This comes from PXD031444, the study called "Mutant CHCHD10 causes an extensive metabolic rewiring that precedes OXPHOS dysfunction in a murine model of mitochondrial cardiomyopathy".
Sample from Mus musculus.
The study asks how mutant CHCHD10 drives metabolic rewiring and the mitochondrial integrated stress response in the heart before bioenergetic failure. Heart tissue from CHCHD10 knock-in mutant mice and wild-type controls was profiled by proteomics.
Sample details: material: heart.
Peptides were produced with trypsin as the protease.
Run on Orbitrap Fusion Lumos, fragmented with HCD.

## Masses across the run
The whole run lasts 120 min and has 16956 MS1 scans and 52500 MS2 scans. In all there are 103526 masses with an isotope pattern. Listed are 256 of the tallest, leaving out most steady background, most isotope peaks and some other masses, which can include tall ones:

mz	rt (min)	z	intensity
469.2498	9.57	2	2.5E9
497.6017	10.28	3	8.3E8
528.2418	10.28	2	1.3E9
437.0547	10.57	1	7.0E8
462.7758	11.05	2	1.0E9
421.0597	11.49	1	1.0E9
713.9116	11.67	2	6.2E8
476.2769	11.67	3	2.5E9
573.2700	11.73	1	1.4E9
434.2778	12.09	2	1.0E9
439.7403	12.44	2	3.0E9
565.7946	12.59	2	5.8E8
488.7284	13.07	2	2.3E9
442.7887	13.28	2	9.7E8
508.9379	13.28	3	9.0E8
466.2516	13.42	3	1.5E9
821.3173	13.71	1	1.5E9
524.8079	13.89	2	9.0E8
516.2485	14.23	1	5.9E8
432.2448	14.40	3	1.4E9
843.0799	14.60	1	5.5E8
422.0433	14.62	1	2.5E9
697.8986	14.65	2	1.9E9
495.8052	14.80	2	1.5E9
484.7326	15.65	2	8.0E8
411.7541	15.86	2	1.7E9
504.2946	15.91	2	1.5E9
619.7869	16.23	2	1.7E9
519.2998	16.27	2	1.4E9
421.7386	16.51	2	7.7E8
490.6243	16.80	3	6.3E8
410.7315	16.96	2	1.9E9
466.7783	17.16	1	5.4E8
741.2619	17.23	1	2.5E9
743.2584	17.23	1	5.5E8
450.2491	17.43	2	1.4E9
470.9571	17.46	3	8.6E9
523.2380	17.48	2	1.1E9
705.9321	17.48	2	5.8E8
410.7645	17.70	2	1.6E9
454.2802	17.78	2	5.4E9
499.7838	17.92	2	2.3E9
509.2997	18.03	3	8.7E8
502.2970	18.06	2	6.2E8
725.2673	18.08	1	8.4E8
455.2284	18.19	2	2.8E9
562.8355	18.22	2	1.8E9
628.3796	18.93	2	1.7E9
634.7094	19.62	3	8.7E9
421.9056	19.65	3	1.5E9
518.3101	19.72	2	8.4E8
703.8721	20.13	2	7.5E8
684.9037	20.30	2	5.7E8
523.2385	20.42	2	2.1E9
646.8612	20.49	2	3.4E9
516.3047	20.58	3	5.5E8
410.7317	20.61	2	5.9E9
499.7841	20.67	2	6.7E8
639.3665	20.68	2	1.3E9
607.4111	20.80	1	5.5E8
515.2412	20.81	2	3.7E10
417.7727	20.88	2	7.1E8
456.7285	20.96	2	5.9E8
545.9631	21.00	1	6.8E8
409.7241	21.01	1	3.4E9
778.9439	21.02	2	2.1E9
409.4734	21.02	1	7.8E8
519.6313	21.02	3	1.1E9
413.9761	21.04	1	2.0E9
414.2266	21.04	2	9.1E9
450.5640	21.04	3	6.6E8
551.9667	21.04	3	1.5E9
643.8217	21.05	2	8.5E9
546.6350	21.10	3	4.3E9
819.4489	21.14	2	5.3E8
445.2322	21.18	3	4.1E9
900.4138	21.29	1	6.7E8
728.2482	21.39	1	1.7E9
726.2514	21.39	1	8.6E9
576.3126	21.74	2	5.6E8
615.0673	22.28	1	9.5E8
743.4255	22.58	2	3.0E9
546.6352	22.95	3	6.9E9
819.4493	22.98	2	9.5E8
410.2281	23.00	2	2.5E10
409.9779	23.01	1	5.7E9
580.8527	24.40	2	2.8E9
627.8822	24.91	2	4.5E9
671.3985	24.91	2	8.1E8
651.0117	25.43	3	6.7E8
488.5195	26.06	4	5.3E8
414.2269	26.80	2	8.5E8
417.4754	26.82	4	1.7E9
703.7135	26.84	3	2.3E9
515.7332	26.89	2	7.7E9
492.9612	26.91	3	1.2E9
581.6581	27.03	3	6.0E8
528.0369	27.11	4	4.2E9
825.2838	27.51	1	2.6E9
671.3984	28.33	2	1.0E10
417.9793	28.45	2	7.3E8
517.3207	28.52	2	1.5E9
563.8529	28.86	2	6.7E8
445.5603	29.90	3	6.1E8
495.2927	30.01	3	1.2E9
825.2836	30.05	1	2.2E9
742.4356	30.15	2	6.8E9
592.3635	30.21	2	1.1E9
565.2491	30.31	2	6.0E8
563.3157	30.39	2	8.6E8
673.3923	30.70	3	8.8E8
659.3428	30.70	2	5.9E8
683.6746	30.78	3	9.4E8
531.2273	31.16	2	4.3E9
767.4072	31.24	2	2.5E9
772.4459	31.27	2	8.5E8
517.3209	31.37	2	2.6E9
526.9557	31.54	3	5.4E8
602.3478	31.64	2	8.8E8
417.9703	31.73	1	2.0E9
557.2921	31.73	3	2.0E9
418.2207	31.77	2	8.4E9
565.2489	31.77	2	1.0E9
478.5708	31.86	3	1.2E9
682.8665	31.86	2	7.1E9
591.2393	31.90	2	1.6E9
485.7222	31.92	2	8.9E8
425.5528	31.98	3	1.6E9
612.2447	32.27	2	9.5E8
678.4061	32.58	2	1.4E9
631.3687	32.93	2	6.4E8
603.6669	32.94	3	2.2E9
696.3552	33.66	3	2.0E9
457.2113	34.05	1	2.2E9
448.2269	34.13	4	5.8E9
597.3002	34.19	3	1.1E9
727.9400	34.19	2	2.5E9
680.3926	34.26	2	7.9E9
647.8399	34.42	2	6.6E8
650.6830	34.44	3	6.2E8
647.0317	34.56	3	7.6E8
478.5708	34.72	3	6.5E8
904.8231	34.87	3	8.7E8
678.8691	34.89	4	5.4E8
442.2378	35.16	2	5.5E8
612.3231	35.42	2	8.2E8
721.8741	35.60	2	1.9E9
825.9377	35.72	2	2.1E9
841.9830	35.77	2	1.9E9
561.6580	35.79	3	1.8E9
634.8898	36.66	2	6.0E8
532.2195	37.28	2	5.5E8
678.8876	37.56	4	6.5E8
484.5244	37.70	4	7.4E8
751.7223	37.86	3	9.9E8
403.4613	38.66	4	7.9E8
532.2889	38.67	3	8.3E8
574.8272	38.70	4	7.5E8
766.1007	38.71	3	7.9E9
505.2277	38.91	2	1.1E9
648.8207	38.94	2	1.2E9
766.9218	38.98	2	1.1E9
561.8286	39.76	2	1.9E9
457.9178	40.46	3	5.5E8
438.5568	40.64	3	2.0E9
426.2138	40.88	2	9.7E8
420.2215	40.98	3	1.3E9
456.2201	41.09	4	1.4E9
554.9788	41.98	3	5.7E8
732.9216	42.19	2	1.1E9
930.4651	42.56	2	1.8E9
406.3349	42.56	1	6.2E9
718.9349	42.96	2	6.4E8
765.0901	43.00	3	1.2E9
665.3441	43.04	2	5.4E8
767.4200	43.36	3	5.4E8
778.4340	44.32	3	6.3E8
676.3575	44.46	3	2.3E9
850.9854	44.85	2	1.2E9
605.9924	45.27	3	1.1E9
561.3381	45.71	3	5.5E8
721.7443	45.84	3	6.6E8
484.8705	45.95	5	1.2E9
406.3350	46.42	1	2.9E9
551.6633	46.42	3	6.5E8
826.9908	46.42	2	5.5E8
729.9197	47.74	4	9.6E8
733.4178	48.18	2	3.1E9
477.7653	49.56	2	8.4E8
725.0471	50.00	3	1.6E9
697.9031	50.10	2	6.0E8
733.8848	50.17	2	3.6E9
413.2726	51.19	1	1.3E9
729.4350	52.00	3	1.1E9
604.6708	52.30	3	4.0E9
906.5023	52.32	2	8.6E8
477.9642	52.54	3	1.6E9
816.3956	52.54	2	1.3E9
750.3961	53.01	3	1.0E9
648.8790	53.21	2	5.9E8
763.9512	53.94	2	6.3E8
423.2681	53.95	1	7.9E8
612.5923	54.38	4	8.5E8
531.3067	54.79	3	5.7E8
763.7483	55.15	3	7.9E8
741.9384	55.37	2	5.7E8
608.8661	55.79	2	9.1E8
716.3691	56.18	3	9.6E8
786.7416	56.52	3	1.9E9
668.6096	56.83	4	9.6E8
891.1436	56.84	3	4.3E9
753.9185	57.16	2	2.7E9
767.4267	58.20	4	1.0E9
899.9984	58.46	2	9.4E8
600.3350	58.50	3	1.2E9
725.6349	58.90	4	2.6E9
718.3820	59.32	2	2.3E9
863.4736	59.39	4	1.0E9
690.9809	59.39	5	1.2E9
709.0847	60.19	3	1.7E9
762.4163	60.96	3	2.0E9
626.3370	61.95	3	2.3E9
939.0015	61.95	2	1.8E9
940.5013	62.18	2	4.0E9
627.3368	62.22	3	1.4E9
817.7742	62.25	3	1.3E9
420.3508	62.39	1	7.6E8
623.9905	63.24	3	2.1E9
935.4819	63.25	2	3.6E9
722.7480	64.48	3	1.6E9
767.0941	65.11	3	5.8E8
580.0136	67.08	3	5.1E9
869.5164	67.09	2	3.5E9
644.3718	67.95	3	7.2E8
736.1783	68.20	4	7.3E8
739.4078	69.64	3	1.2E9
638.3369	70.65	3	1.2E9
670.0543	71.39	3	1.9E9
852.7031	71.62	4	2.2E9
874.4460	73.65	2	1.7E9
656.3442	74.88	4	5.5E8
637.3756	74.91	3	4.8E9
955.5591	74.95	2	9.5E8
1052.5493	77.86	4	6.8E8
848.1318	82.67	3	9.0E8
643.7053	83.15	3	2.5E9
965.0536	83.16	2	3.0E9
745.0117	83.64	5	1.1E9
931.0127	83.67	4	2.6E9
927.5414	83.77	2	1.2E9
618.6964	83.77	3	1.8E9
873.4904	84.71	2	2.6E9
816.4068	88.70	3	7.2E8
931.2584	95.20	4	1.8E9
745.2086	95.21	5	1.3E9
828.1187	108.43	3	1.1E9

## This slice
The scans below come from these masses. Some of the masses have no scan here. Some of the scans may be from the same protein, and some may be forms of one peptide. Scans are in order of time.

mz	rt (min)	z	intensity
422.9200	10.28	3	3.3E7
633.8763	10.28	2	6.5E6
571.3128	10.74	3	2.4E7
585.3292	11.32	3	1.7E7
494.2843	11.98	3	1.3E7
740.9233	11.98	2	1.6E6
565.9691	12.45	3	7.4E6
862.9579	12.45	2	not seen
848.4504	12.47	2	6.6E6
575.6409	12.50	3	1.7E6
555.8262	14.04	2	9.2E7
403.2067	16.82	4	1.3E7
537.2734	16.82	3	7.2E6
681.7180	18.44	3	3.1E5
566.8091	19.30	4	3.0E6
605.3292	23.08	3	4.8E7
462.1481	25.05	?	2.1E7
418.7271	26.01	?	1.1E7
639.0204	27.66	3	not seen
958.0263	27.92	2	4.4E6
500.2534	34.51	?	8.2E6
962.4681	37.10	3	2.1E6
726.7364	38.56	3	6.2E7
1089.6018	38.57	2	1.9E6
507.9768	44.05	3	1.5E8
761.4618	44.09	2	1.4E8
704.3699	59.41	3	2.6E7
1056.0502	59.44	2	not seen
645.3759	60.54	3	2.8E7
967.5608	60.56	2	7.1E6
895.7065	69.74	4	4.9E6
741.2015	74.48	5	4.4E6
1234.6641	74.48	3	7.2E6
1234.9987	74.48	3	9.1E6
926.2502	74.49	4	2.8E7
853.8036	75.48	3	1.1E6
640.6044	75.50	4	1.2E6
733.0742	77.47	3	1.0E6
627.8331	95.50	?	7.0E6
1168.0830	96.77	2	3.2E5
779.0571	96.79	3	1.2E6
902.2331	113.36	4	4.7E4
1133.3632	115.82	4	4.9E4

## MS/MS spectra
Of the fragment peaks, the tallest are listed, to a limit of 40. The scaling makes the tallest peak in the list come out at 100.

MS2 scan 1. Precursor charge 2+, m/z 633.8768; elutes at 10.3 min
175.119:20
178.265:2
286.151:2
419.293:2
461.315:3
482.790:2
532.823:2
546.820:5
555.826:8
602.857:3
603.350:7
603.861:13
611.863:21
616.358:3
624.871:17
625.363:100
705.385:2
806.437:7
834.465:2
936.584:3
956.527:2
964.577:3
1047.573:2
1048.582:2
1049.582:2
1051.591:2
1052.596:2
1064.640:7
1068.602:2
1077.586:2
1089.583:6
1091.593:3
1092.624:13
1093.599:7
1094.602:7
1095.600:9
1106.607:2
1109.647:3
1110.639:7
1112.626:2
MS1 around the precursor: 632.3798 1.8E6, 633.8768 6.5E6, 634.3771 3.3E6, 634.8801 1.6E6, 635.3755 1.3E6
Candidates:
1) (+304.21)-RTTSTLQR (very likely, 90%)
Source protein: Myomesin-1 (Myom1, Q62234)
Labelled peaks:
175.12  y1
705.39  y6
806.44  y7
461.32  b1
964.58  b6
482.79  b6(2+)
1092.62  b7
546.82  b7(2+)
286.15  y2-NH3
834.47  b5-NH3
936.58  a6
1064.64  a7
624.87  precursor-H2O(2+)
625.36  precursor-NH3(2+)

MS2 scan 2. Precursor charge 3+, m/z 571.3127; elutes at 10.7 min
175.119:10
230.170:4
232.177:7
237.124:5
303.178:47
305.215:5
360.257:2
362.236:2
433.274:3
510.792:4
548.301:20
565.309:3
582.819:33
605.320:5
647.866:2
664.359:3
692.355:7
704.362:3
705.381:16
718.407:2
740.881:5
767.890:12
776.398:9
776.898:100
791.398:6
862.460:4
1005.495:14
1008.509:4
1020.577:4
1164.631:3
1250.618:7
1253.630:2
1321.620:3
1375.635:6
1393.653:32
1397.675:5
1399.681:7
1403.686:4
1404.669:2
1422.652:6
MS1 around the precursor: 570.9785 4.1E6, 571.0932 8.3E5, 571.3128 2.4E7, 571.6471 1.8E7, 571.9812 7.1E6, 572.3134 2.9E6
Candidates:
1) (+304.21)-GADGSP(+15.99)GK(+304.21)DGAR (likely, 75%)
2) something unlisted (long shot, 25%)
Source protein: Collagen alpha-1(I) chain (Col1a1, P11087), if the peptide is right
Labelled peaks:
175.12  y1
303.18  y3
1020.58  y7
510.79  y7(2+)
1164.63  y9
582.82  y9(2+)
362.24  b1
433.27  b2
548.30  b3
605.32  b4
692.36  b5
647.87  b8(2+)
705.38  b9(2+)
664.36  a5
565.31  precursor-H2O(3+)
718.41  int P(+15.99)GK(+304.21)D
305.22  whole tag

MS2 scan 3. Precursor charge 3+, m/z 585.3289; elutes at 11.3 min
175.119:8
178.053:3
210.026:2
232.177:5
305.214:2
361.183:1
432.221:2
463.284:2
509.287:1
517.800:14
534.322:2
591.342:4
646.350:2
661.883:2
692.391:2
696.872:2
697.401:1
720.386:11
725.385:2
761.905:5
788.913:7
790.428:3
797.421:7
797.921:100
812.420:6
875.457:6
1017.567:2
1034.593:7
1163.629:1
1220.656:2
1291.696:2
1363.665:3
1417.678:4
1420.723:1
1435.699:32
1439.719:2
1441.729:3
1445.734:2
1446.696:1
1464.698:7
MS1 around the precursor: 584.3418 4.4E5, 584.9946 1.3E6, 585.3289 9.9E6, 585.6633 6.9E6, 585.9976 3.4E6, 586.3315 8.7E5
Candidates:
1) (+304.21)-GTAGEP(+15.99)GK(+304.21)AGER (likely, 75%)
2) something unlisted (long shot, 25%)
Source protein: Collagen alpha-1(I) chain (Col1a1, P11087), if the peptide is right
Labelled peaks:
175.12  y1
361.18  y3
432.22  y4
1034.59  y7
517.80  y7(2+)
1163.63  y8
1220.66  y9
1291.70  y10
646.35  y10(2+)
696.87  y11(2+)
463.28  b2
534.32  b3
591.34  b4
720.39  b5
661.88  b8(2+)
697.40  b9(2+)
790.43  b11(2+)
1017.57  y7-NH3
509.29  y7-NH3(2+)
692.39  a5
305.21  whole tag

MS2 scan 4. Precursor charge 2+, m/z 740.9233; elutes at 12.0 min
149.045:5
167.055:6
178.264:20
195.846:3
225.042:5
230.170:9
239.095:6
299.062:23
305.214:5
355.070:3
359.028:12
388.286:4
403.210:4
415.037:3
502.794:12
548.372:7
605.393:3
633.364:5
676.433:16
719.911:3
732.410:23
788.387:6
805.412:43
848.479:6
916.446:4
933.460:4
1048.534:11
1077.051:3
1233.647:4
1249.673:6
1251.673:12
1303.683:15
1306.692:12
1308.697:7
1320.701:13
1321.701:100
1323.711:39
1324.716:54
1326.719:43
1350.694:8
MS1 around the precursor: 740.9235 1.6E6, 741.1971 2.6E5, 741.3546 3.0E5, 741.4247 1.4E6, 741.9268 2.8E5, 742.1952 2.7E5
Candidates:
1) (+304.21)-GDRGDAGPK(+304.21) (near certain, 99%)
Source protein: Collagen alpha-1(I) chain (Col1a1, P11087)
Labelled peaks:
548.37  y2
605.39  y3
676.43  y4
848.48  y6
502.79  y7(2+)
633.36  b3
805.41  b5
403.21  b5(2+)
788.39  b5-NH3
916.45  b7-NH3
732.41  precursor-NH3(2+)
305.21  whole tag

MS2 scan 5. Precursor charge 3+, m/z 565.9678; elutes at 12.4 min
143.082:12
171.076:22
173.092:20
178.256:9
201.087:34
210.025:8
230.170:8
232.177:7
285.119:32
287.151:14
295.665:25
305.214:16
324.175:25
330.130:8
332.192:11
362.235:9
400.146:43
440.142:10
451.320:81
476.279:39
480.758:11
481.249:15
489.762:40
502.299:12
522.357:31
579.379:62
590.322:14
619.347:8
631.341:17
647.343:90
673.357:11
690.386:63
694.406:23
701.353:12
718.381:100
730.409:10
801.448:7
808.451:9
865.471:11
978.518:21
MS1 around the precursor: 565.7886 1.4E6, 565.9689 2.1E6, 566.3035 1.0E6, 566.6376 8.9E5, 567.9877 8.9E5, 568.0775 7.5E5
Candidates:
1) (+304.21)-GNNGAP(+15.99)GNDGAK(+304.21) (very likely, 90%)
Source protein: Collagen alpha-1(I) chain (Col1a1, P11087)
Labelled peaks:
451.32  y1
522.36  y2
579.38  y3
694.41  y4
808.45  y5
865.47  y6
978.52  y7
489.76  y7(2+)
362.24  b1
476.28  b2
590.32  b3
647.34  b4
718.38  b5
480.76  y7-H2O(2+)
481.25  y7-NH3(2+)
701.35  b5-NH3
619.35  a4
690.39  a5
143.08  int P(+15.99)G-CO
171.08  int P(+15.99)G
285.12  int P(+15.99)GN
400.15  int P(+15.99)GND
305.21  whole tag

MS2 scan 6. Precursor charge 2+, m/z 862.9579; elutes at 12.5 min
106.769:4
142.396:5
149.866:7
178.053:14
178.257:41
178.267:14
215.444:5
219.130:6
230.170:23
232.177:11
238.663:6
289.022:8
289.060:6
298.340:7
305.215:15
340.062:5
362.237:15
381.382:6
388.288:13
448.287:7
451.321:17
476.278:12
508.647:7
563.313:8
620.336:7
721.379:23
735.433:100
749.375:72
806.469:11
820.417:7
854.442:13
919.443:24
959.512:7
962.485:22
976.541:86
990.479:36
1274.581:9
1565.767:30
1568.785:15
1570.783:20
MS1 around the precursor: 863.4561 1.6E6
Candidates:
1) (+304.21)-GNSGEP(+15.99)GAP(+15.99)GNK(+304.21) (likely, 75%)
2) something unlisted (long shot, 25%)
Source protein: Collagen alpha-1(I) chain (Col1a1, P11087), if the peptide is right
Labelled peaks:
451.32  y1
735.43  y4
806.47  y5
976.54  y7
362.24  b1
476.28  b2
563.31  b3
620.34  b4
749.38  b5
919.44  b7
990.48  b8
1274.58  b11
959.51  y7-NH3
448.29  a2
721.38  a5
962.49  a8
854.44  precursor-NH3(2+)
305.22  whole tag

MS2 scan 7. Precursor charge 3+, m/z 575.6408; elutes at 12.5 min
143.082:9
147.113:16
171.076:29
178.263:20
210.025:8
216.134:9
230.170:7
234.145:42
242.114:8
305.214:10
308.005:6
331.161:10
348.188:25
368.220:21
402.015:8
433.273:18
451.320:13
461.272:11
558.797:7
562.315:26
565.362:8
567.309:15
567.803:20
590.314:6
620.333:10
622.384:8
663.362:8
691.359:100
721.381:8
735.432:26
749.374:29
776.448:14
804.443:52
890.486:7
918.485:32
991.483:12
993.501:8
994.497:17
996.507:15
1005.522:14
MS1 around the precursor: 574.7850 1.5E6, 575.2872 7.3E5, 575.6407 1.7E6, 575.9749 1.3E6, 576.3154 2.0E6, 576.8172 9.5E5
Candidates:
1) (+304.21)-GNSGEP(+15.99)GAP(+15.99)GNK(+304.21) (likely, 70%)
2) something unlisted (long shot, 30%)
Source protein: Collagen alpha-1(I) chain (Col1a1, P11087), if the peptide is right
Labelled peaks:
451.32  y1
565.36  y2
622.38  y3
735.43  y4
368.22  y4(2+)
620.33  b4
749.37  b5
721.38  a5
305.21  whole tag

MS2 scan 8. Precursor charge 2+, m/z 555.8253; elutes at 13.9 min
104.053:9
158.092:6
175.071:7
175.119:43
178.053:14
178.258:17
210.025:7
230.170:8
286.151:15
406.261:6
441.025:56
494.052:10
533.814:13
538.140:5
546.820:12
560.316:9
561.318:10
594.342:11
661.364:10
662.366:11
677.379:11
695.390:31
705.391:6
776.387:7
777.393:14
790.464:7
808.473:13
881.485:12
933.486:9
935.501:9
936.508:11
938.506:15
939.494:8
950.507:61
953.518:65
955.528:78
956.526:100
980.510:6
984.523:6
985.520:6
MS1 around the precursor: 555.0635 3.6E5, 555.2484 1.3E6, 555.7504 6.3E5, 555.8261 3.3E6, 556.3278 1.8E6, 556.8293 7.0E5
Against scan 1, the neutral mass is about 156.10 Da lighter. Recurring here: scan 1's y1 and y6. Shifted by that mass: scan 1's b6 to 808.47 (b5 here).
Candidates:
1) (+304.21)-TTSTLQR (near certain, 99%)
Source protein: Myomesin-1 (Myom1, Q62234)
Labelled peaks:
175.12  y1
705.39  y6
406.26  b1
594.34  b3
695.39  b4
808.47  b5
158.09  y1-NH3
286.15  y2-NH3
677.38  b4-H2O
790.46  b5-H2O
546.82  precursor-H2O(2+)

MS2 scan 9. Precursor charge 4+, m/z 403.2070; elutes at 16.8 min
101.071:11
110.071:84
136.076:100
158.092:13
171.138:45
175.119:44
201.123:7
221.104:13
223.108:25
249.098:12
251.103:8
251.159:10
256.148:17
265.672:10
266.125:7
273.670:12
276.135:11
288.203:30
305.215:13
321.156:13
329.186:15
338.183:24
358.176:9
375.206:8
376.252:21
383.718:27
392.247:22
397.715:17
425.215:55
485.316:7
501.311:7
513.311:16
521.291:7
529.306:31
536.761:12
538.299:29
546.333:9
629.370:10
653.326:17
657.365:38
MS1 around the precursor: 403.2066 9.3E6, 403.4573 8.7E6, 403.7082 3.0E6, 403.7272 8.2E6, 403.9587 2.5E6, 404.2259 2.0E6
Candidates:
1) (+304.21)-SHQHYDLSYR (near certain, 99%)
Source protein: Myomesin-1 (Myom1, Q62234)
Labelled peaks:
175.12  y1
338.18  y2
425.22  y3
538.30  y4
653.33  y5
392.25  b1
529.31  b2
657.37  b3
329.19  b3(2+)
397.72  b4(2+)
536.76  b6(2+)
358.18  b6(3+)
158.09  y1-NH3
321.16  y2-NH3
256.15  b2-H2O(2+)
501.31  a2
629.37  a3
201.12  int LS
223.11  int SY-CO
251.10  int SY
266.13  int HQ
101.07  imm. Q
110.07  imm. H
136.08  imm. Y
305.22  whole tag

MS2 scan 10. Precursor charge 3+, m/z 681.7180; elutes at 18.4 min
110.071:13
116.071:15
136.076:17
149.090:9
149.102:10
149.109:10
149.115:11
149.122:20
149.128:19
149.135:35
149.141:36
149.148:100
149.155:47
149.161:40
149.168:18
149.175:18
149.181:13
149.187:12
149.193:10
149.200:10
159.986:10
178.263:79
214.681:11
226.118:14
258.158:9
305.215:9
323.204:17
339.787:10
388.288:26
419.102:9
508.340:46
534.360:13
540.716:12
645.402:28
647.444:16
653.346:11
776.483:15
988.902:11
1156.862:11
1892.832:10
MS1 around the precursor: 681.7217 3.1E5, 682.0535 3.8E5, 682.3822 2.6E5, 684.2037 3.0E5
Candidates:
1) K(+304.21)TLEETQTYHGK(+304.21) (likely, 80%)
2) something unlisted (long shot, 20%)
Source protein: Myomesin-1 (Myom1, Q62234), if the peptide is right
Labelled peaks:
508.34  y2
645.40  y3
323.20  y3(2+)
534.36  b2
647.44  b3
776.48  b4
110.07  imm. H
136.08  imm. Y
305.22  whole tag

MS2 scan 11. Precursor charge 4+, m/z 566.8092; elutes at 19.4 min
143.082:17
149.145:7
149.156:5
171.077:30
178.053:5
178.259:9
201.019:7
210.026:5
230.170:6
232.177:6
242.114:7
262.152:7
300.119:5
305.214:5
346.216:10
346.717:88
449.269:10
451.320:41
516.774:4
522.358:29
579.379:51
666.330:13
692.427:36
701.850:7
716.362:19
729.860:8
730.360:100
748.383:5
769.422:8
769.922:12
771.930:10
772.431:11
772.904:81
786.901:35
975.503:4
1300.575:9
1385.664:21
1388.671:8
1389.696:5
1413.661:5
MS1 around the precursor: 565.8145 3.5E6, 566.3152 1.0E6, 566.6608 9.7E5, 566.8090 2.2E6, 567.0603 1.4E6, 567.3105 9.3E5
Candidates:
1) (+304.21)-GSP(+15.99)GEAGRP(+15.99)GEAGLP(+15.99)GAK(+304.21) (likely, 70%)
2) something unlisted (long shot, 30%)
Source protein: Collagen alpha-1(I) chain (Col1a1, P11087), if the peptide is right
Labelled peaks:
451.32  y1
522.36  y2
579.38  y3
692.43  y4
346.72  y4(2+)
449.27  b2
748.38  b5
516.77  b8(2+)
666.33  b11(2+)
701.85  b12(2+)
730.36  b13(2+)
786.90  b14(2+)
1385.66  b12-NH3
143.08  int P(+15.99)G-CO
171.08  int P(+15.99)G
242.11  int P(+15.99)GA
300.12  int P(+15.99)GE
305.21  whole tag

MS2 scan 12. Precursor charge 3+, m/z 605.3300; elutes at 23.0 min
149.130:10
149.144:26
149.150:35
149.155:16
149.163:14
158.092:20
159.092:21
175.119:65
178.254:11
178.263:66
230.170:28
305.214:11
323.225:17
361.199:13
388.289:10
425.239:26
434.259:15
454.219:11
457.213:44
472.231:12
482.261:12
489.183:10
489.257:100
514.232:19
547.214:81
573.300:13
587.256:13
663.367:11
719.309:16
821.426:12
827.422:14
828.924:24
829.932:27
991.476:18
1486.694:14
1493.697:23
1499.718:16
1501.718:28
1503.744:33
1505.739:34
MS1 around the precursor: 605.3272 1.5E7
Candidates:
1) (+304.21)-EASAK(+304.21)DDQWR (near certain, 99%)
Source protein: Myomesin-1 (Myom1, Q62234)
Labelled peaks:
175.12  y1
361.20  y2
489.26  y3
719.31  y5
434.26  b1
663.37  b4
158.09  y1-NH3
472.23  y3-NH3
587.26  y4-NH3
159.09  imm. W
305.21  whole tag

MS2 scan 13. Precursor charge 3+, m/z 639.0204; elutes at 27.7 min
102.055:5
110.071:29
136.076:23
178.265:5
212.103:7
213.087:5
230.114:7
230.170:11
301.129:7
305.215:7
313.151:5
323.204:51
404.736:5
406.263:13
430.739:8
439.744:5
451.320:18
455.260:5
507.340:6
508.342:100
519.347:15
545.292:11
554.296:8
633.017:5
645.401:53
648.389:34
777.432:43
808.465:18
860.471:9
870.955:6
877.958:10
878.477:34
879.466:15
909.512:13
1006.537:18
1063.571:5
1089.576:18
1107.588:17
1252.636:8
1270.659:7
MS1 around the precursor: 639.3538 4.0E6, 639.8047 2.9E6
Candidates:
1) (+304.21)-TLEETQTYHGK(+304.21) (near certain, 99%)
Source protein: Myomesin-1 (Myom1, Q62234)
Labelled peaks:
451.32  y1
508.34  y2
645.40  y3
323.20  y3(2+)
808.47  y4
404.74  y4(2+)
909.51  y5
455.26  y5(2+)
406.26  b1
519.35  b2
648.39  b3
777.43  b4
878.48  b5
1006.54  b6
1107.59  b7
1270.66  b8
860.47  b5-H2O
1089.58  b7-H2O
1252.64  b8-H2O
633.02  precursor-H2O(3+)
212.10  int TQ-H2O
230.11  int TQ
301.13  int YH
102.06  imm. E
110.07  imm. H
136.08  imm. Y
305.22  whole tag

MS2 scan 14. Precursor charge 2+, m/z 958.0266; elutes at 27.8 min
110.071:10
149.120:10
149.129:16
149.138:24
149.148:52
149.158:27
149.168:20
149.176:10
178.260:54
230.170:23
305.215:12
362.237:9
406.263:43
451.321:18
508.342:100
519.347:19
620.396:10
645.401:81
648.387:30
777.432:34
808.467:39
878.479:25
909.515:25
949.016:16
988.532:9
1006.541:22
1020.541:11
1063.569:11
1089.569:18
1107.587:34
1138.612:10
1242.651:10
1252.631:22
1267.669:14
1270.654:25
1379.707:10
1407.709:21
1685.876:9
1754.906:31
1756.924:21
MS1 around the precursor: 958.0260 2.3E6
The same neutral mass as scan 13, in a different charge state and at about the same time. Shared peaks include that scan's b6, b7, b8, y1, y2, y3, y4 and y5.
Candidates:
1) (+304.21)-TLEETQTYHGK(+304.21) (near certain, 99%)
Source protein: Myomesin-1 (Myom1, Q62234)
Labelled peaks:
451.32  y1
508.34  y2
645.40  y3
808.47  y4
909.52  y5
1138.61  y7
1267.67  y8
406.26  b1
519.35  b2
648.39  b3
777.43  b4
878.48  b5
1006.54  b6
1107.59  b7
1270.65  b8
1407.71  b9
1020.54  y6-NH3
988.53  b6-H2O
1089.57  b7-H2O
1252.63  b8-H2O
620.40  a3
1242.65  a8
1379.71  a9
949.02  precursor-H2O(2+)
110.07  imm. H
305.22  whole tag

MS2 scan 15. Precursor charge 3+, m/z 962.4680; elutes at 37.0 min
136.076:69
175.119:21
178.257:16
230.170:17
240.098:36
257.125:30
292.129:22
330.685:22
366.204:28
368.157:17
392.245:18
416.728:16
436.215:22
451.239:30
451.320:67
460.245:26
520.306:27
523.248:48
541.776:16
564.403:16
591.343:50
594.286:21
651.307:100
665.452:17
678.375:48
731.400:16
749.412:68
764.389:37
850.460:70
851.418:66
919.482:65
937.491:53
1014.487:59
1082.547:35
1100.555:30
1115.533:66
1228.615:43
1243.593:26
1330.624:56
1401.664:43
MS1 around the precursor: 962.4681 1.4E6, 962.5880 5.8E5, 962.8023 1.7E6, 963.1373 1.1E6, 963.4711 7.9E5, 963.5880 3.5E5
Candidates:
1) (+304.21)-SQASATSYQQQASQTYSLGASSSSR (near certain, 99%)
Source protein: Myomesin-1 (Myom1, Q62234)
Labelled peaks:
175.12  y1
436.22  y4
523.25  y5
594.29  y6
651.31  y7
764.39  y8
851.42  y9
1014.49  y10
1115.53  y11
1243.59  y12
1330.62  y13
1401.66  y14
392.25  b1
520.31  b2
591.34  b3
678.38  b4
749.41  b5
850.46  b6
937.49  b7
1100.56  b8
1228.62  b9
731.40  b5-H2O
919.48  b7-H2O
1082.55  b8-H2O
257.13  int QQ
292.13  int YQ
136.08  imm. Y

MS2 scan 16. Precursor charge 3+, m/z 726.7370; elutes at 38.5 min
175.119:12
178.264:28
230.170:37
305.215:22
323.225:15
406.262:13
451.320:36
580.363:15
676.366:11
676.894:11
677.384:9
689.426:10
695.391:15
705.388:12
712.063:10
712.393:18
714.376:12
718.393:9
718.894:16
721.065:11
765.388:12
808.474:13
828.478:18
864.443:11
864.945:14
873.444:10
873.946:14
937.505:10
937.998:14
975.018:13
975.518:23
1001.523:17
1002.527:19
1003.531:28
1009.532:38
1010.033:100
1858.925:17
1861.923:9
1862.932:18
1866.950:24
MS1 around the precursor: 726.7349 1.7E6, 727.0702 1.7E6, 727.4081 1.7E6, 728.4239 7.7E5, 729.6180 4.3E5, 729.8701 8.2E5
Relative to scan 8, this peptide measures about 1067.55 Da heavier. Shared peaks include that scan's b1, b4 and b5.
Candidates:
1) (+304.21)-TTSTLQREETFEK(+304.21) (near certain, 99%)
Source protein: Myomesin-1 (Myom1, Q62234)
Labelled peaks:
451.32  y1
580.36  y2
828.48  y4
406.26  b1
695.39  b4
808.47  b5
864.44  b12(2+)
677.38  b4-H2O
721.07  precursor-NH3(3+)
305.22  whole tag
864.95  b12(2+)+i

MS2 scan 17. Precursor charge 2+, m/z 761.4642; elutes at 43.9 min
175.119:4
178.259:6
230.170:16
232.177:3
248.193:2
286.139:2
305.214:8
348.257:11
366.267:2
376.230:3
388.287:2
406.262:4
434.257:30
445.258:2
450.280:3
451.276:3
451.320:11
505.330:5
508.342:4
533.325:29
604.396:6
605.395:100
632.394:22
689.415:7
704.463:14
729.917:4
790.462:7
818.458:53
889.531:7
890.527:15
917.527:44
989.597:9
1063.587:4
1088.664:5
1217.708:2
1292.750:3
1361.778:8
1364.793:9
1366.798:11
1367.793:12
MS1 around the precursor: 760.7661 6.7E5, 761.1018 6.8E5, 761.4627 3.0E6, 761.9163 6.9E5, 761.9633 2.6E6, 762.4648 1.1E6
Candidates:
1) (+304.21)-EVVGEVPGK(+304.21) (near certain, 99%)
Source protein: Myomesin-1 (Myom1, Q62234)
Labelled peaks:
451.32  y1
508.34  y2
605.40  y3
704.46  y4
890.53  y6
989.60  y7
1088.66  y8
434.26  b1
533.33  b2
632.39  b3
689.42  b4
818.46  b5
917.53  b6
406.26  a1
505.33  a2
604.40  a3
790.46  a5
889.53  a6
286.14  int VGE
305.21  whole tag

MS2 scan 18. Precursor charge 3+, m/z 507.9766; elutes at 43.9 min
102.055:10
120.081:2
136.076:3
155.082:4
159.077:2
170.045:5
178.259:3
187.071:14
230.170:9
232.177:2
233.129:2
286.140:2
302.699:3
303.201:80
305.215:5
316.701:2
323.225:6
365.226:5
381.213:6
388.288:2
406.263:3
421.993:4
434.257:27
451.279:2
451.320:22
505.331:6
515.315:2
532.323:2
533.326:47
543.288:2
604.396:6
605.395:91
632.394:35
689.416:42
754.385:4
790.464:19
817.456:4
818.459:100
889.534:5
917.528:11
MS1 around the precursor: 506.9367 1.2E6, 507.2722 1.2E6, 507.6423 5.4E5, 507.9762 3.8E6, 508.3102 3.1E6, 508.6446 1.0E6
The same neutral mass as scan 17, at another charge and at about the same time. Recurring here: scan 17's b1, b2, b3, b4, b5, b6, y1 and y3.
Candidates:
1) (+304.21)-EVVGEVPGK(+304.21) (near certain, 99%)
Source protein: Myomesin-1 (Myom1, Q62234)
Labelled peaks:
451.32  y1
605.40  y3
303.20  y3(2+)
434.26  b1
533.33  b2
632.39  b3
689.42  b4
818.46  b5
917.53  b6
515.32  b2-H2O
406.26  a1
505.33  a2
604.40  a3
790.46  a5
889.53  a6
155.08  int PG
159.08  int GE-CO
187.07  int GE
286.14  int VGE
102.06  imm. E
305.22  whole tag

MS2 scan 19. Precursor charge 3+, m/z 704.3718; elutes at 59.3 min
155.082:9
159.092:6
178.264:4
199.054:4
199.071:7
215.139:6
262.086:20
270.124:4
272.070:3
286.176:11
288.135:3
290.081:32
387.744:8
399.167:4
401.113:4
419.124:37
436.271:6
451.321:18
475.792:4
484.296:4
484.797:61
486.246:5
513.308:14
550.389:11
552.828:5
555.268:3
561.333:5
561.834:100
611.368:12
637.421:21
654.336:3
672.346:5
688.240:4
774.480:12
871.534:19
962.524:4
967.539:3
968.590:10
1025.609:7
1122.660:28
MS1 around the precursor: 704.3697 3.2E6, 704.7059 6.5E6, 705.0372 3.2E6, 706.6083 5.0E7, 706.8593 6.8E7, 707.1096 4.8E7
Candidates:
1) C(+57.02)EEWTIAVPGPPHSVK(+304.21) (near certain, 99%)
Source protein: Myomesin-1 (Myom1, Q62234)
Labelled peaks:
451.32  y1
550.39  y2
637.42  y3
774.48  y4
387.74  y4(2+)
871.53  y5
436.27  y5(2+)
968.59  y6
484.80  y6(2+)
1025.61  y7
513.31  y7(2+)
1122.66  y8
561.83  y8(2+)
611.37  y9(2+)
290.08  b2
419.12  b3
475.79  y6-H2O(2+)
552.83  y8-H2O(2+)
272.07  b2-H2O
401.11  b3-H2O
688.24  b5-H2O
262.09  a2
155.08  int PG
215.14  int TI
270.12  int WT-H2O
286.18  int TIA
288.14  int WT
486.25  int PGPPH
159.09  imm. W

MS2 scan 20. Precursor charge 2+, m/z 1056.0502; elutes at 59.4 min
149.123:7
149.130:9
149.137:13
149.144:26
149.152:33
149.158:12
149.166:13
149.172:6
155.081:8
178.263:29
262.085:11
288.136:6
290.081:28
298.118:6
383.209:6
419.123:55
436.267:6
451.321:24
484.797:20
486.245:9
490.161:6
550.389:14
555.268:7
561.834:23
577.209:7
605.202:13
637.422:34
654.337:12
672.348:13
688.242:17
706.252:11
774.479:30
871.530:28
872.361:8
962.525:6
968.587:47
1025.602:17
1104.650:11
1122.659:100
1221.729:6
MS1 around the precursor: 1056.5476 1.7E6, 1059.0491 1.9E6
Same neutral mass as scan 19, at another charge and at about the same time. Recurring here: scan 19's y2, y3, y4, y5, y6, y7, y8 and y8(2+).
Candidates:
1) C(+57.02)EEWTIAVPGPPHSVK(+304.21) (near certain, 99%)
Source protein: Myomesin-1 (Myom1, Q62234)
Labelled peaks:
451.32  y1
550.39  y2
637.42  y3
774.48  y4
871.53  y5
968.59  y6
1025.60  y7
1122.66  y8
561.83  y8(2+)
1221.73  y9
290.08  b2
419.12  b3
605.20  b4
706.25  b5
1104.65  y8-H2O
688.24  b5-H2O
872.36  b7-H2O
262.09  a2
577.21  a4
155.08  int PG
288.14  int WT
486.25  int PGPPH

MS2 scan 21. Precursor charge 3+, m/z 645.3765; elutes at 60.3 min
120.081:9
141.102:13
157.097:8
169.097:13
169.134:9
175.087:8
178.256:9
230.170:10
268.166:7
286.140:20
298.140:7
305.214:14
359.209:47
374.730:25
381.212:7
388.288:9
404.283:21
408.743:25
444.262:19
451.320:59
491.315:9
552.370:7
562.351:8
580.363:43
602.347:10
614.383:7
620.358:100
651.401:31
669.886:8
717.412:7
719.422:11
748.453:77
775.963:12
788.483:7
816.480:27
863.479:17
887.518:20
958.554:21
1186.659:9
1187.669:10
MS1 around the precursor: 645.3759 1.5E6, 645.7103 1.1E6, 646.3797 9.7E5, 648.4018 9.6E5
Candidates:
1) (+304.21)-VSEPVAALDPAEK(+304.21) (near certain, 99%)
Source protein: Myomesin-1 (Myom1, Q62234)
Labelled peaks:
451.32  y1
580.36  y2
651.40  y3
748.45  y4
374.73  y4(2+)
863.48  y5
404.28  b1
491.32  b2
620.36  b3
717.41  b4
816.48  b5
887.52  b6
958.55  b7
1186.66  b9
562.35  y2-H2O
602.35  b3-H2O
788.48  a5
141.10  int PA-CO
169.10  int PA
268.17  int PVA
298.14  int PAE
305.21  whole tag
1187.67  b9+i

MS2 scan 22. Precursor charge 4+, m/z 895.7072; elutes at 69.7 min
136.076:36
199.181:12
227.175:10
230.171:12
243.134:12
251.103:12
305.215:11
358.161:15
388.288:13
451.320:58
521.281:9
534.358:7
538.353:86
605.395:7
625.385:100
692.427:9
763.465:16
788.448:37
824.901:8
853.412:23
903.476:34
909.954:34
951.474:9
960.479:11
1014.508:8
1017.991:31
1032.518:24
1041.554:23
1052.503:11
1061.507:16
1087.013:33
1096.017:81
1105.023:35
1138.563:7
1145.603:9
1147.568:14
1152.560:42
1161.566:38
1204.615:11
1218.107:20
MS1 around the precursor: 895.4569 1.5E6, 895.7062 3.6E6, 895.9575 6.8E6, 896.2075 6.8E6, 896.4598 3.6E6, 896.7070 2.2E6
Candidates:
1) K(+304.21)TASAYDYGYSHGLTDSSLLLEDYSSK(+304.21) (toss-up, 60%)
2) (+304.21)-KTASAYDYGYSHGLTDSSLLLEDYSSK(+304.21) (toss-up, 40%)
The peaks do not settle the modification site.
Source protein: Myomesin-1 (Myom1, Q62234)
Labelled peaks (best match):
451.32  y1
538.35  y2
625.39  y3
788.45  y4
903.48  y5
1032.52  y6
1145.60  y7
534.36  b2
605.40  b3
692.43  b4
763.47  b5
1041.55  b7
521.28  b7(2+)
1204.62  b8
824.90  b12(2+)
853.41  b13(2+)
909.95  b14(2+)
960.48  b15(2+)
1017.99  b16(2+)
1061.51  b17(2+)
1105.02  b18(2+)
1161.57  b19(2+)
1218.11  b20(2+)
1014.51  y6-H2O
951.47  b15-H2O(2+)
1052.50  b17-H2O(2+)
1096.02  b18-H2O(2+)
1152.56  b19-H2O(2+)
199.18  int LL-CO
227.18  int LL
243.13  int LE
251.10  int YS
358.16  int LED
136.08  imm. Y
305.22  whole tag

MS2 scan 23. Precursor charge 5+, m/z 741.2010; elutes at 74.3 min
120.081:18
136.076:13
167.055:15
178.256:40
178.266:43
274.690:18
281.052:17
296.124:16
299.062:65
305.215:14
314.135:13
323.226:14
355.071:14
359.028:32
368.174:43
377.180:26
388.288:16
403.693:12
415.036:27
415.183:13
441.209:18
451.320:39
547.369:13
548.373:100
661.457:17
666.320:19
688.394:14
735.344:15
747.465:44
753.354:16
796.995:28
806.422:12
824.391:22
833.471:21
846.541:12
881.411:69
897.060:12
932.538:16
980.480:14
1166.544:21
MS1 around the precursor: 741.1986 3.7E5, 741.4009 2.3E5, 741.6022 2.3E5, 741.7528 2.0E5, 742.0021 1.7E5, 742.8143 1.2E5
Candidates:
1) (+304.21)-C(+57.02)SNSAGVGEPSETTEVTVVGDK(+304.21)LDIPK(+304.21) (near certain, 99%)
Source protein: Myomesin-1 (Myom1, Q62234)
Labelled peaks:
451.32  y1
548.37  y2
274.69  y2(2+)
661.46  y3
747.47  y8(2+)
797.00  y9(2+)
897.06  y11(2+)
666.32  b3
753.35  b4
824.39  b5
881.41  b6
980.48  b7
1166.54  b9
735.34  b4-H2O
296.12  int EPS-H2O
314.14  int EPS
415.18  int PSET
305.22  whole tag

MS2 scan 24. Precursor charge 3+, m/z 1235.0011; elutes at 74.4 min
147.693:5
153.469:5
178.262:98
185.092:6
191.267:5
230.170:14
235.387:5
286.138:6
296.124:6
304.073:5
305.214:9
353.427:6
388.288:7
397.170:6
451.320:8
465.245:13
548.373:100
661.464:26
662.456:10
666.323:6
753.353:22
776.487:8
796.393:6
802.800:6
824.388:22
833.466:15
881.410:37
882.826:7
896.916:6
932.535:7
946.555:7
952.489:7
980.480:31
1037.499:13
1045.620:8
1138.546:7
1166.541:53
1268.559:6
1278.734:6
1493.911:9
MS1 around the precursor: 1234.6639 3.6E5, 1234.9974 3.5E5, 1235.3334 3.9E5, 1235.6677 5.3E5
Candidates:
1) (+304.21)-C(+57.02)SNSAGVGEPSETTEVTVVGDK(+304.21)LDIPK(+304.21) isolated at M+1 (near certain, 99%)
Source protein: Myomesin-1 (Myom1, Q62234)
Labelled peaks:
451.32  y1
548.37  y2
661.46  y3
776.49  y4
1493.91  y8
465.25  b1
666.32  b3
753.35  b4
824.39  b5
881.41  b6
980.48  b7
1037.50  b8
1166.54  b9
796.39  a5
952.49  a7
1138.55  a9
185.09  int PS
286.14  int VGE
305.21  whole tag

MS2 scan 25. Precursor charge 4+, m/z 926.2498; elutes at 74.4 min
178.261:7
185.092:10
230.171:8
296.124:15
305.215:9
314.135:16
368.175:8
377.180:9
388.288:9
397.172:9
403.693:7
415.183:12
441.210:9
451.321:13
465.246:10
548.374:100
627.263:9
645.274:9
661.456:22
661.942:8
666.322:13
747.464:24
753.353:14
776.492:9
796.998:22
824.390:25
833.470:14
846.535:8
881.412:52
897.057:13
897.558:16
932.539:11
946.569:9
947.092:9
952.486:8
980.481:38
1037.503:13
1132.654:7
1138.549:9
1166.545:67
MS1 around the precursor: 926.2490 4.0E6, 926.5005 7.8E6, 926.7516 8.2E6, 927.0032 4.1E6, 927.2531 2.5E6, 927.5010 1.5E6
Same neutral mass as scan 23, in a different charge state and at about the same time. The peaks in common include scan 23's b7, b9, y1, y2, y3, y8(2+), y9(2+) and y11(2+).
Candidates:
1) (+304.21)-C(+57.02)SNSAGVGEPSETTEVTVVGDK(+304.21)LDIPK(+304.21) (near certain, 99%)
Source protein: Myomesin-1 (Myom1, Q62234)
Labelled peaks:
451.32  y1
548.37  y2
661.46  y3
776.49  y4
747.46  y8(2+)
797.00  y9(2+)
846.54  y10(2+)
897.06  y11(2+)
465.25  b1
666.32  b3
753.35  b4
824.39  b5
881.41  b6
980.48  b7
1037.50  b8
1166.55  b9
952.49  a7
1138.55  a9
185.09  int PS
296.12  int EPS-H2O
314.14  int EPS
415.18  int PSET
645.27  int PSETTE
305.22  whole tag
897.56  y11(2+)+i

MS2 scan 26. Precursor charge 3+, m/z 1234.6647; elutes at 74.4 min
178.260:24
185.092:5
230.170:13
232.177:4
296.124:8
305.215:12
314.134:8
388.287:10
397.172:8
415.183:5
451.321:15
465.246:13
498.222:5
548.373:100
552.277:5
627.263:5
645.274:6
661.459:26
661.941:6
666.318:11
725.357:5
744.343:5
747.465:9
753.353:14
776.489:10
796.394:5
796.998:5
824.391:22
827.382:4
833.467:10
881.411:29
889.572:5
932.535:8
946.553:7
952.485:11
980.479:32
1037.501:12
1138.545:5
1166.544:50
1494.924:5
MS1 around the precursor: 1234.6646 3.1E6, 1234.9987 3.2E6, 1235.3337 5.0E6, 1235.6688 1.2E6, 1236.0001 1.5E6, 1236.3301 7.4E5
Same neutral mass as scan 25, at another charge and at about the same time. Shared peaks include scan 25's b8, b9, y1, y2, y3, y4, y8(2+) and y9(2+).
Candidates:
1) (+304.21)-C(+57.02)SNSAGVGEPSETTEVTVVGDK(+304.21)LDIPK(+304.21) (near certain, 99%)
Source protein: Myomesin-1 (Myom1, Q62234)
Labelled peaks:
451.32  y1
548.37  y2
661.46  y3
776.49  y4
889.57  y5
747.47  y8(2+)
797.00  y9(2+)
465.25  b1
552.28  b2
666.32  b3
753.35  b4
824.39  b5
881.41  b6
980.48  b7
1037.50  b8
1166.54  b9
725.36  a4
796.39  a5
952.49  a7
1138.55  a9
185.09  int PS
296.12  int EPS-H2O
314.13  int EPS
415.18  int PSET
645.27  int PSETTE
305.22  whole tag

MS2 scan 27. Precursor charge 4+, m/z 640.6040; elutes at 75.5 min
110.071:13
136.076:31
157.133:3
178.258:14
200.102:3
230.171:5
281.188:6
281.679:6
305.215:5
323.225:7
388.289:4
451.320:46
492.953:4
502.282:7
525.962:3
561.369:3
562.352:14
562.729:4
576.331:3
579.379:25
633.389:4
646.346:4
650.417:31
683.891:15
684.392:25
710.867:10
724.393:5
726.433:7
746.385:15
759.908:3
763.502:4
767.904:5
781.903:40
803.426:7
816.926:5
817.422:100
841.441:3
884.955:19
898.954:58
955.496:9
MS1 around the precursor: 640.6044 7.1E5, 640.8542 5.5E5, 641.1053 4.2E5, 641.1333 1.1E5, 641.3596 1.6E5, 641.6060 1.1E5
Candidates:
1) DSEEERIK(+304.21)EAAAYIAQK(+304.21) (near certain, 99%)
Source protein: Myomesin-1 (Myom1, Q62234)
Labelled peaks:
451.32  y1
579.38  y2
650.42  y3
763.50  y4
646.35  b8(2+)
710.87  b9(2+)
746.39  b10(2+)
781.90  b11(2+)
817.42  b12(2+)
898.95  b13(2+)
955.50  b14(2+)
561.37  y2-H2O
562.35  y2-NH3
281.68  y2-NH3(2+)
633.39  y3-NH3
200.10  int AQ
136.08  imm. Y
305.22  whole tag

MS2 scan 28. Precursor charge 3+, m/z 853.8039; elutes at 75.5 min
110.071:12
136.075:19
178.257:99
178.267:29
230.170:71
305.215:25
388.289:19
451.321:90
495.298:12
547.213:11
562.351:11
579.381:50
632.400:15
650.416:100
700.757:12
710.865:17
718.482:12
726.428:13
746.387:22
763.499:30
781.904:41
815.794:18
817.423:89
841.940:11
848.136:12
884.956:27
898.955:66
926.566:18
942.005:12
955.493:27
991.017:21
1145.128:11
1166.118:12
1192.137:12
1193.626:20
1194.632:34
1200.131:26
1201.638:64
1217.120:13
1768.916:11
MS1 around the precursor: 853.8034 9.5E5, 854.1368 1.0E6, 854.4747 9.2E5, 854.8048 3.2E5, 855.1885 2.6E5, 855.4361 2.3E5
The same neutral mass as scan 27, in a different charge state and at about the same time. Shared peaks include scan 27's b11(2+), b12(2+), b13(2+), b14(2+), y1, y2, y3 and y4.
Candidates:
1) DSEEERIK(+304.21)EAAAYIAQK(+304.21) (near certain, 99%)
Source protein: Myomesin-1 (Myom1, Q62234)
Labelled peaks:
451.32  y1
579.38  y2
650.42  y3
763.50  y4
926.57  y5
710.87  b9(2+)
746.39  b10(2+)
781.90  b11(2+)
817.42  b12(2+)
898.96  b13(2+)
955.49  b14(2+)
991.02  b15(2+)
562.35  y2-NH3
848.14  precursor-NH3(3+)
136.08  imm. Y
305.22  whole tag

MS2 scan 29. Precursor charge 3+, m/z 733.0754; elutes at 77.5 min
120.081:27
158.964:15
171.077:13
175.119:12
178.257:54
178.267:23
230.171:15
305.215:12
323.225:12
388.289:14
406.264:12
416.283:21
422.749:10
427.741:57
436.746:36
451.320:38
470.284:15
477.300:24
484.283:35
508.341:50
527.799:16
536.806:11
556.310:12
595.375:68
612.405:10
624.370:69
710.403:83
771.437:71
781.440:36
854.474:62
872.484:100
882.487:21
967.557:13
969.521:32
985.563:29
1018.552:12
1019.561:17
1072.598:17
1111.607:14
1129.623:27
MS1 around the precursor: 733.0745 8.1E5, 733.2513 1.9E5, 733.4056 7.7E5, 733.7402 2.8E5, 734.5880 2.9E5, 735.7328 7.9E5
Candidates:
1) (+304.21)-TAFFTISGVSTADSGK(+304.21) (near certain, 99%)
Source protein: Myomesin-1 (Myom1, Q62234)
Labelled peaks:
451.32  y1
508.34  y2
595.38  y3
710.40  y4
781.44  y5
882.49  y6
969.52  y7
406.26  b1
477.30  b2
624.37  b3
771.44  b4
872.48  b5
985.56  b6
1072.60  b7
1129.62  b8
854.47  b5-H2O
967.56  b6-H2O
1111.61  b8-H2O
120.08  imm. F
305.22  whole tag

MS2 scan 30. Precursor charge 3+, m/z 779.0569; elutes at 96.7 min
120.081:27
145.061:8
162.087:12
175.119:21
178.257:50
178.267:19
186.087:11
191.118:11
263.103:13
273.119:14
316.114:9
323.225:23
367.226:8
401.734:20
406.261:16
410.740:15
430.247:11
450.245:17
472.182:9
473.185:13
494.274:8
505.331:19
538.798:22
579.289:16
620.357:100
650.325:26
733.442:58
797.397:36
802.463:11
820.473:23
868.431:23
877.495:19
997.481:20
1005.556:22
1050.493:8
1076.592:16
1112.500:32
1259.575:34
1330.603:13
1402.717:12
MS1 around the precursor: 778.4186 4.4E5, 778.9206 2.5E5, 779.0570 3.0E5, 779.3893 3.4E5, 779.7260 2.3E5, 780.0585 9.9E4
Candidates:
1) (+304.21)-TVDLSGQAFDEAFAEFQR (near certain, 99%)
Source protein: Myomesin-1 (Myom1, Q62234)
Labelled peaks:
175.12  y1
450.25  y3
579.29  y4
650.33  y5
797.40  y6
868.43  y7
997.48  y8
1112.50  y9
1259.58  y10
1330.60  y11
406.26  b1
505.33  b2
620.36  b3
733.44  b4
820.47  b5
877.50  b6
1005.56  b7
1076.59  b8
802.46  b5-H2O
145.06  int SG
186.09  int GQ
263.10  int FD
273.12  int SGQ
316.11  int DEA
120.08  imm. F

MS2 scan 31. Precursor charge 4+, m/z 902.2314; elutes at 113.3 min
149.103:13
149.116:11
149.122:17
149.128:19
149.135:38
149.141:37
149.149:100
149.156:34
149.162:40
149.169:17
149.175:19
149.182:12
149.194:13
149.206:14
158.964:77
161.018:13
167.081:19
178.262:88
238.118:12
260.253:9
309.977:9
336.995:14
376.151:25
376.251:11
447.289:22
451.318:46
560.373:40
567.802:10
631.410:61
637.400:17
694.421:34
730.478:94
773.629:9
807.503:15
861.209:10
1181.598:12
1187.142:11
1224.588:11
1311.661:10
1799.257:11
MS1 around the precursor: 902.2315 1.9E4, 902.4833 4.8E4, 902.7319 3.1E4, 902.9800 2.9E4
Candidates:
1) (+304.21)-AAIAVPSAPYDITC(+57.02)LESFRDSMVLGWK(+304.21) (very likely, 90%)
Source protein: a variant or close relative of Myomesin-1 (Myom1, Q62234)
Labelled peaks:
451.32  y1
637.40  y2
694.42  y3
807.50  y4
376.25  b1
447.29  b2
560.37  b3
631.41  b4
730.48  b5
376.15  int PYD

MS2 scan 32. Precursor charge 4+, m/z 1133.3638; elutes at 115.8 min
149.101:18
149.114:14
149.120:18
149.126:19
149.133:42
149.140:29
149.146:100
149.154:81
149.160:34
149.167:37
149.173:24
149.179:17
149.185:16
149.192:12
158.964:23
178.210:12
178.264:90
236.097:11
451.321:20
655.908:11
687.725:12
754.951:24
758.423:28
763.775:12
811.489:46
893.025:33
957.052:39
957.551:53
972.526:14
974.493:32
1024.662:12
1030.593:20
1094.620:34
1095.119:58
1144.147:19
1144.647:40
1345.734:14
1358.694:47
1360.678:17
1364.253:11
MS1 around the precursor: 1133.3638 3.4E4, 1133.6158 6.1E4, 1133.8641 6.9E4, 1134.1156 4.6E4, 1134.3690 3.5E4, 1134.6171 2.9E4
Candidates:
1) (+304.21)-ISNLK(+304.21)ENTLYQFQVSAMNIAGLGAPSTVSEC(+57.02)FK(+304.21) (very likely, 90%)
Source protein: Myomesin-1 (Myom1, Q62234)
Labelled peaks:
451.32  y1
758.42  y3
974.49  y5
1358.69  y9
754.95  b8(2+)
811.49  b9(2+)
893.03  b10(2+)
957.05  b11(2+)
1030.59  b12(2+)
1094.62  b13(2+)
1144.15  b14(2+)
1345.73  b18(2+)
957.55  b11(2+)+i
1095.12  b13(2+)+i
1144.65  b14(2+)+i

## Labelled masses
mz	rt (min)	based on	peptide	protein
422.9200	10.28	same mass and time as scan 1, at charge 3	(+304.21)-RTTSTLQR	Myom1
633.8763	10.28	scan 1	(+304.21)-RTTSTLQR	Myom1
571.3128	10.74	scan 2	(+304.21)-GADGSP(+15.99)GK(+304.21)DGAR (uncertain)	Col1a1, if the peptide is right
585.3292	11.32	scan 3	(+304.21)-GTAGEP(+15.99)GK(+304.21)AGER (uncertain)	Col1a1, if the peptide is right
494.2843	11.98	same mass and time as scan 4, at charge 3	(+304.21)-GDRGDAGPK(+304.21)	Col1a1
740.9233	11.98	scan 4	(+304.21)-GDRGDAGPK(+304.21)	Col1a1
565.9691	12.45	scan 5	(+304.21)-GNNGAP(+15.99)GNDGAK(+304.21)	Col1a1
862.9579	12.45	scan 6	(+304.21)-GNSGEP(+15.99)GAP(+15.99)GNK(+304.21) (uncertain)	Col1a1, if the peptide is right
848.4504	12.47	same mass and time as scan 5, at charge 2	(+304.21)-GNNGAP(+15.99)GNDGAK(+304.21)	Col1a1
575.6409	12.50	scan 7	(+304.21)-GNSGEP(+15.99)GAP(+15.99)GNK(+304.21) (uncertain)	Col1a1, if the peptide is right
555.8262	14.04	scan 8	(+304.21)-TTSTLQR	Myom1
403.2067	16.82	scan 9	(+304.21)-SHQHYDLSYR	Myom1
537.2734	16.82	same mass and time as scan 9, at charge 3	(+304.21)-SHQHYDLSYR	Myom1
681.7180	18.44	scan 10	K(+304.21)TLEETQTYHGK(+304.21) (uncertain)	Myom1, if the peptide is right
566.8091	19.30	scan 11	(+304.21)-GSP(+15.99)GEAGRP(+15.99)GEAGLP(+15.99)GAK(+304.21) (uncertain)	Col1a1, if the peptide is right
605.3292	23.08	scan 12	(+304.21)-EASAK(+304.21)DDQWR	Myom1
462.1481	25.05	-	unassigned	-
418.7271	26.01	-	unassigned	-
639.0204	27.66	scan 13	(+304.21)-TLEETQTYHGK(+304.21)	Myom1
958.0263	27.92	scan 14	(+304.21)-TLEETQTYHGK(+304.21)	Myom1
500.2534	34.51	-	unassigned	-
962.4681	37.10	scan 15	(+304.21)-SQASATSYQQQASQTYSLGASSSSR	Myom1
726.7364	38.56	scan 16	(+304.21)-TTSTLQREETFEK(+304.21)	Myom1
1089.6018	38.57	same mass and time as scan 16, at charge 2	(+304.21)-TTSTLQREETFEK(+304.21)	Myom1
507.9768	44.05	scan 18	(+304.21)-EVVGEVPGK(+304.21)	Myom1
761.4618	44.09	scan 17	(+304.21)-EVVGEVPGK(+304.21)	Myom1
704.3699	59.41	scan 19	C(+57.02)EEWTIAVPGPPHSVK(+304.21)	Myom1
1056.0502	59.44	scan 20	C(+57.02)EEWTIAVPGPPHSVK(+304.21)	Myom1
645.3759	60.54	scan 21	(+304.21)-VSEPVAALDPAEK(+304.21)	Myom1
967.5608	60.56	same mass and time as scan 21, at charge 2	(+304.21)-VSEPVAALDPAEK(+304.21)	Myom1
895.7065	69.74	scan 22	K(+304.21)TASAYDYGYSHGLTDSSLLLEDYSSK(+304.21) (site uncertain)	Myom1
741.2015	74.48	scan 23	(+304.21)-C(+57.02)SNSAGVGEPSETTEVTVVGDK(+304.21)LDIPK(+304.21)	Myom1
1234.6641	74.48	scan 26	(+304.21)-C(+57.02)SNSAGVGEPSETTEVTVVGDK(+304.21)LDIPK(+304.21)	Myom1
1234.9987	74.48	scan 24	(+304.21)-C(+57.02)SNSAGVGEPSETTEVTVVGDK(+304.21)LDIPK(+304.21) isolated at M+1	Myom1
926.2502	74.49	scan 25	(+304.21)-C(+57.02)SNSAGVGEPSETTEVTVVGDK(+304.21)LDIPK(+304.21)	Myom1
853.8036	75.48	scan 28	DSEEERIK(+304.21)EAAAYIAQK(+304.21)	Myom1
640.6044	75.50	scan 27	DSEEERIK(+304.21)EAAAYIAQK(+304.21)	Myom1
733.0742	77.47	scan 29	(+304.21)-TAFFTISGVSTADSGK(+304.21)	Myom1
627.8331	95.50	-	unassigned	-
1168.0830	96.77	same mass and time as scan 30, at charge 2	(+304.21)-TVDLSGQAFDEAFAEFQR	Myom1
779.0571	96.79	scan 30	(+304.21)-TVDLSGQAFDEAFAEFQR	Myom1
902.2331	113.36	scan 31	(+304.21)-AAIAVPSAPYDITC(+57.02)LESFRDSMVLGWK(+304.21)	a variant or close relative of Myom1
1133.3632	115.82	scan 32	(+304.21)-ISNLK(+304.21)ENTLYQFQVSAMNIAGLGAPSTVSEC(+57.02)FK(+304.21)	Myom1

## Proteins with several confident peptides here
- Scans 1, 8, 9, 12, 13, 14, 15, 16, 17, 18, 19, 20, 21, 22, 23, 24, 25, 26, 27, 28, 29, 30, 31 and 32: 17 peptides of Myomesin-1 (Myom1, Q62234) or of its close relatives. Scan 10 may belong here too.
- Scans 4 and 5: 2 peptides of Collagen alpha-1(I) chain (Col1a1, P11087). These scans cover residues 687-698 and 732-740 of its 1453 residues. Scans 2, 3, 6, 7 and 11 may belong here too.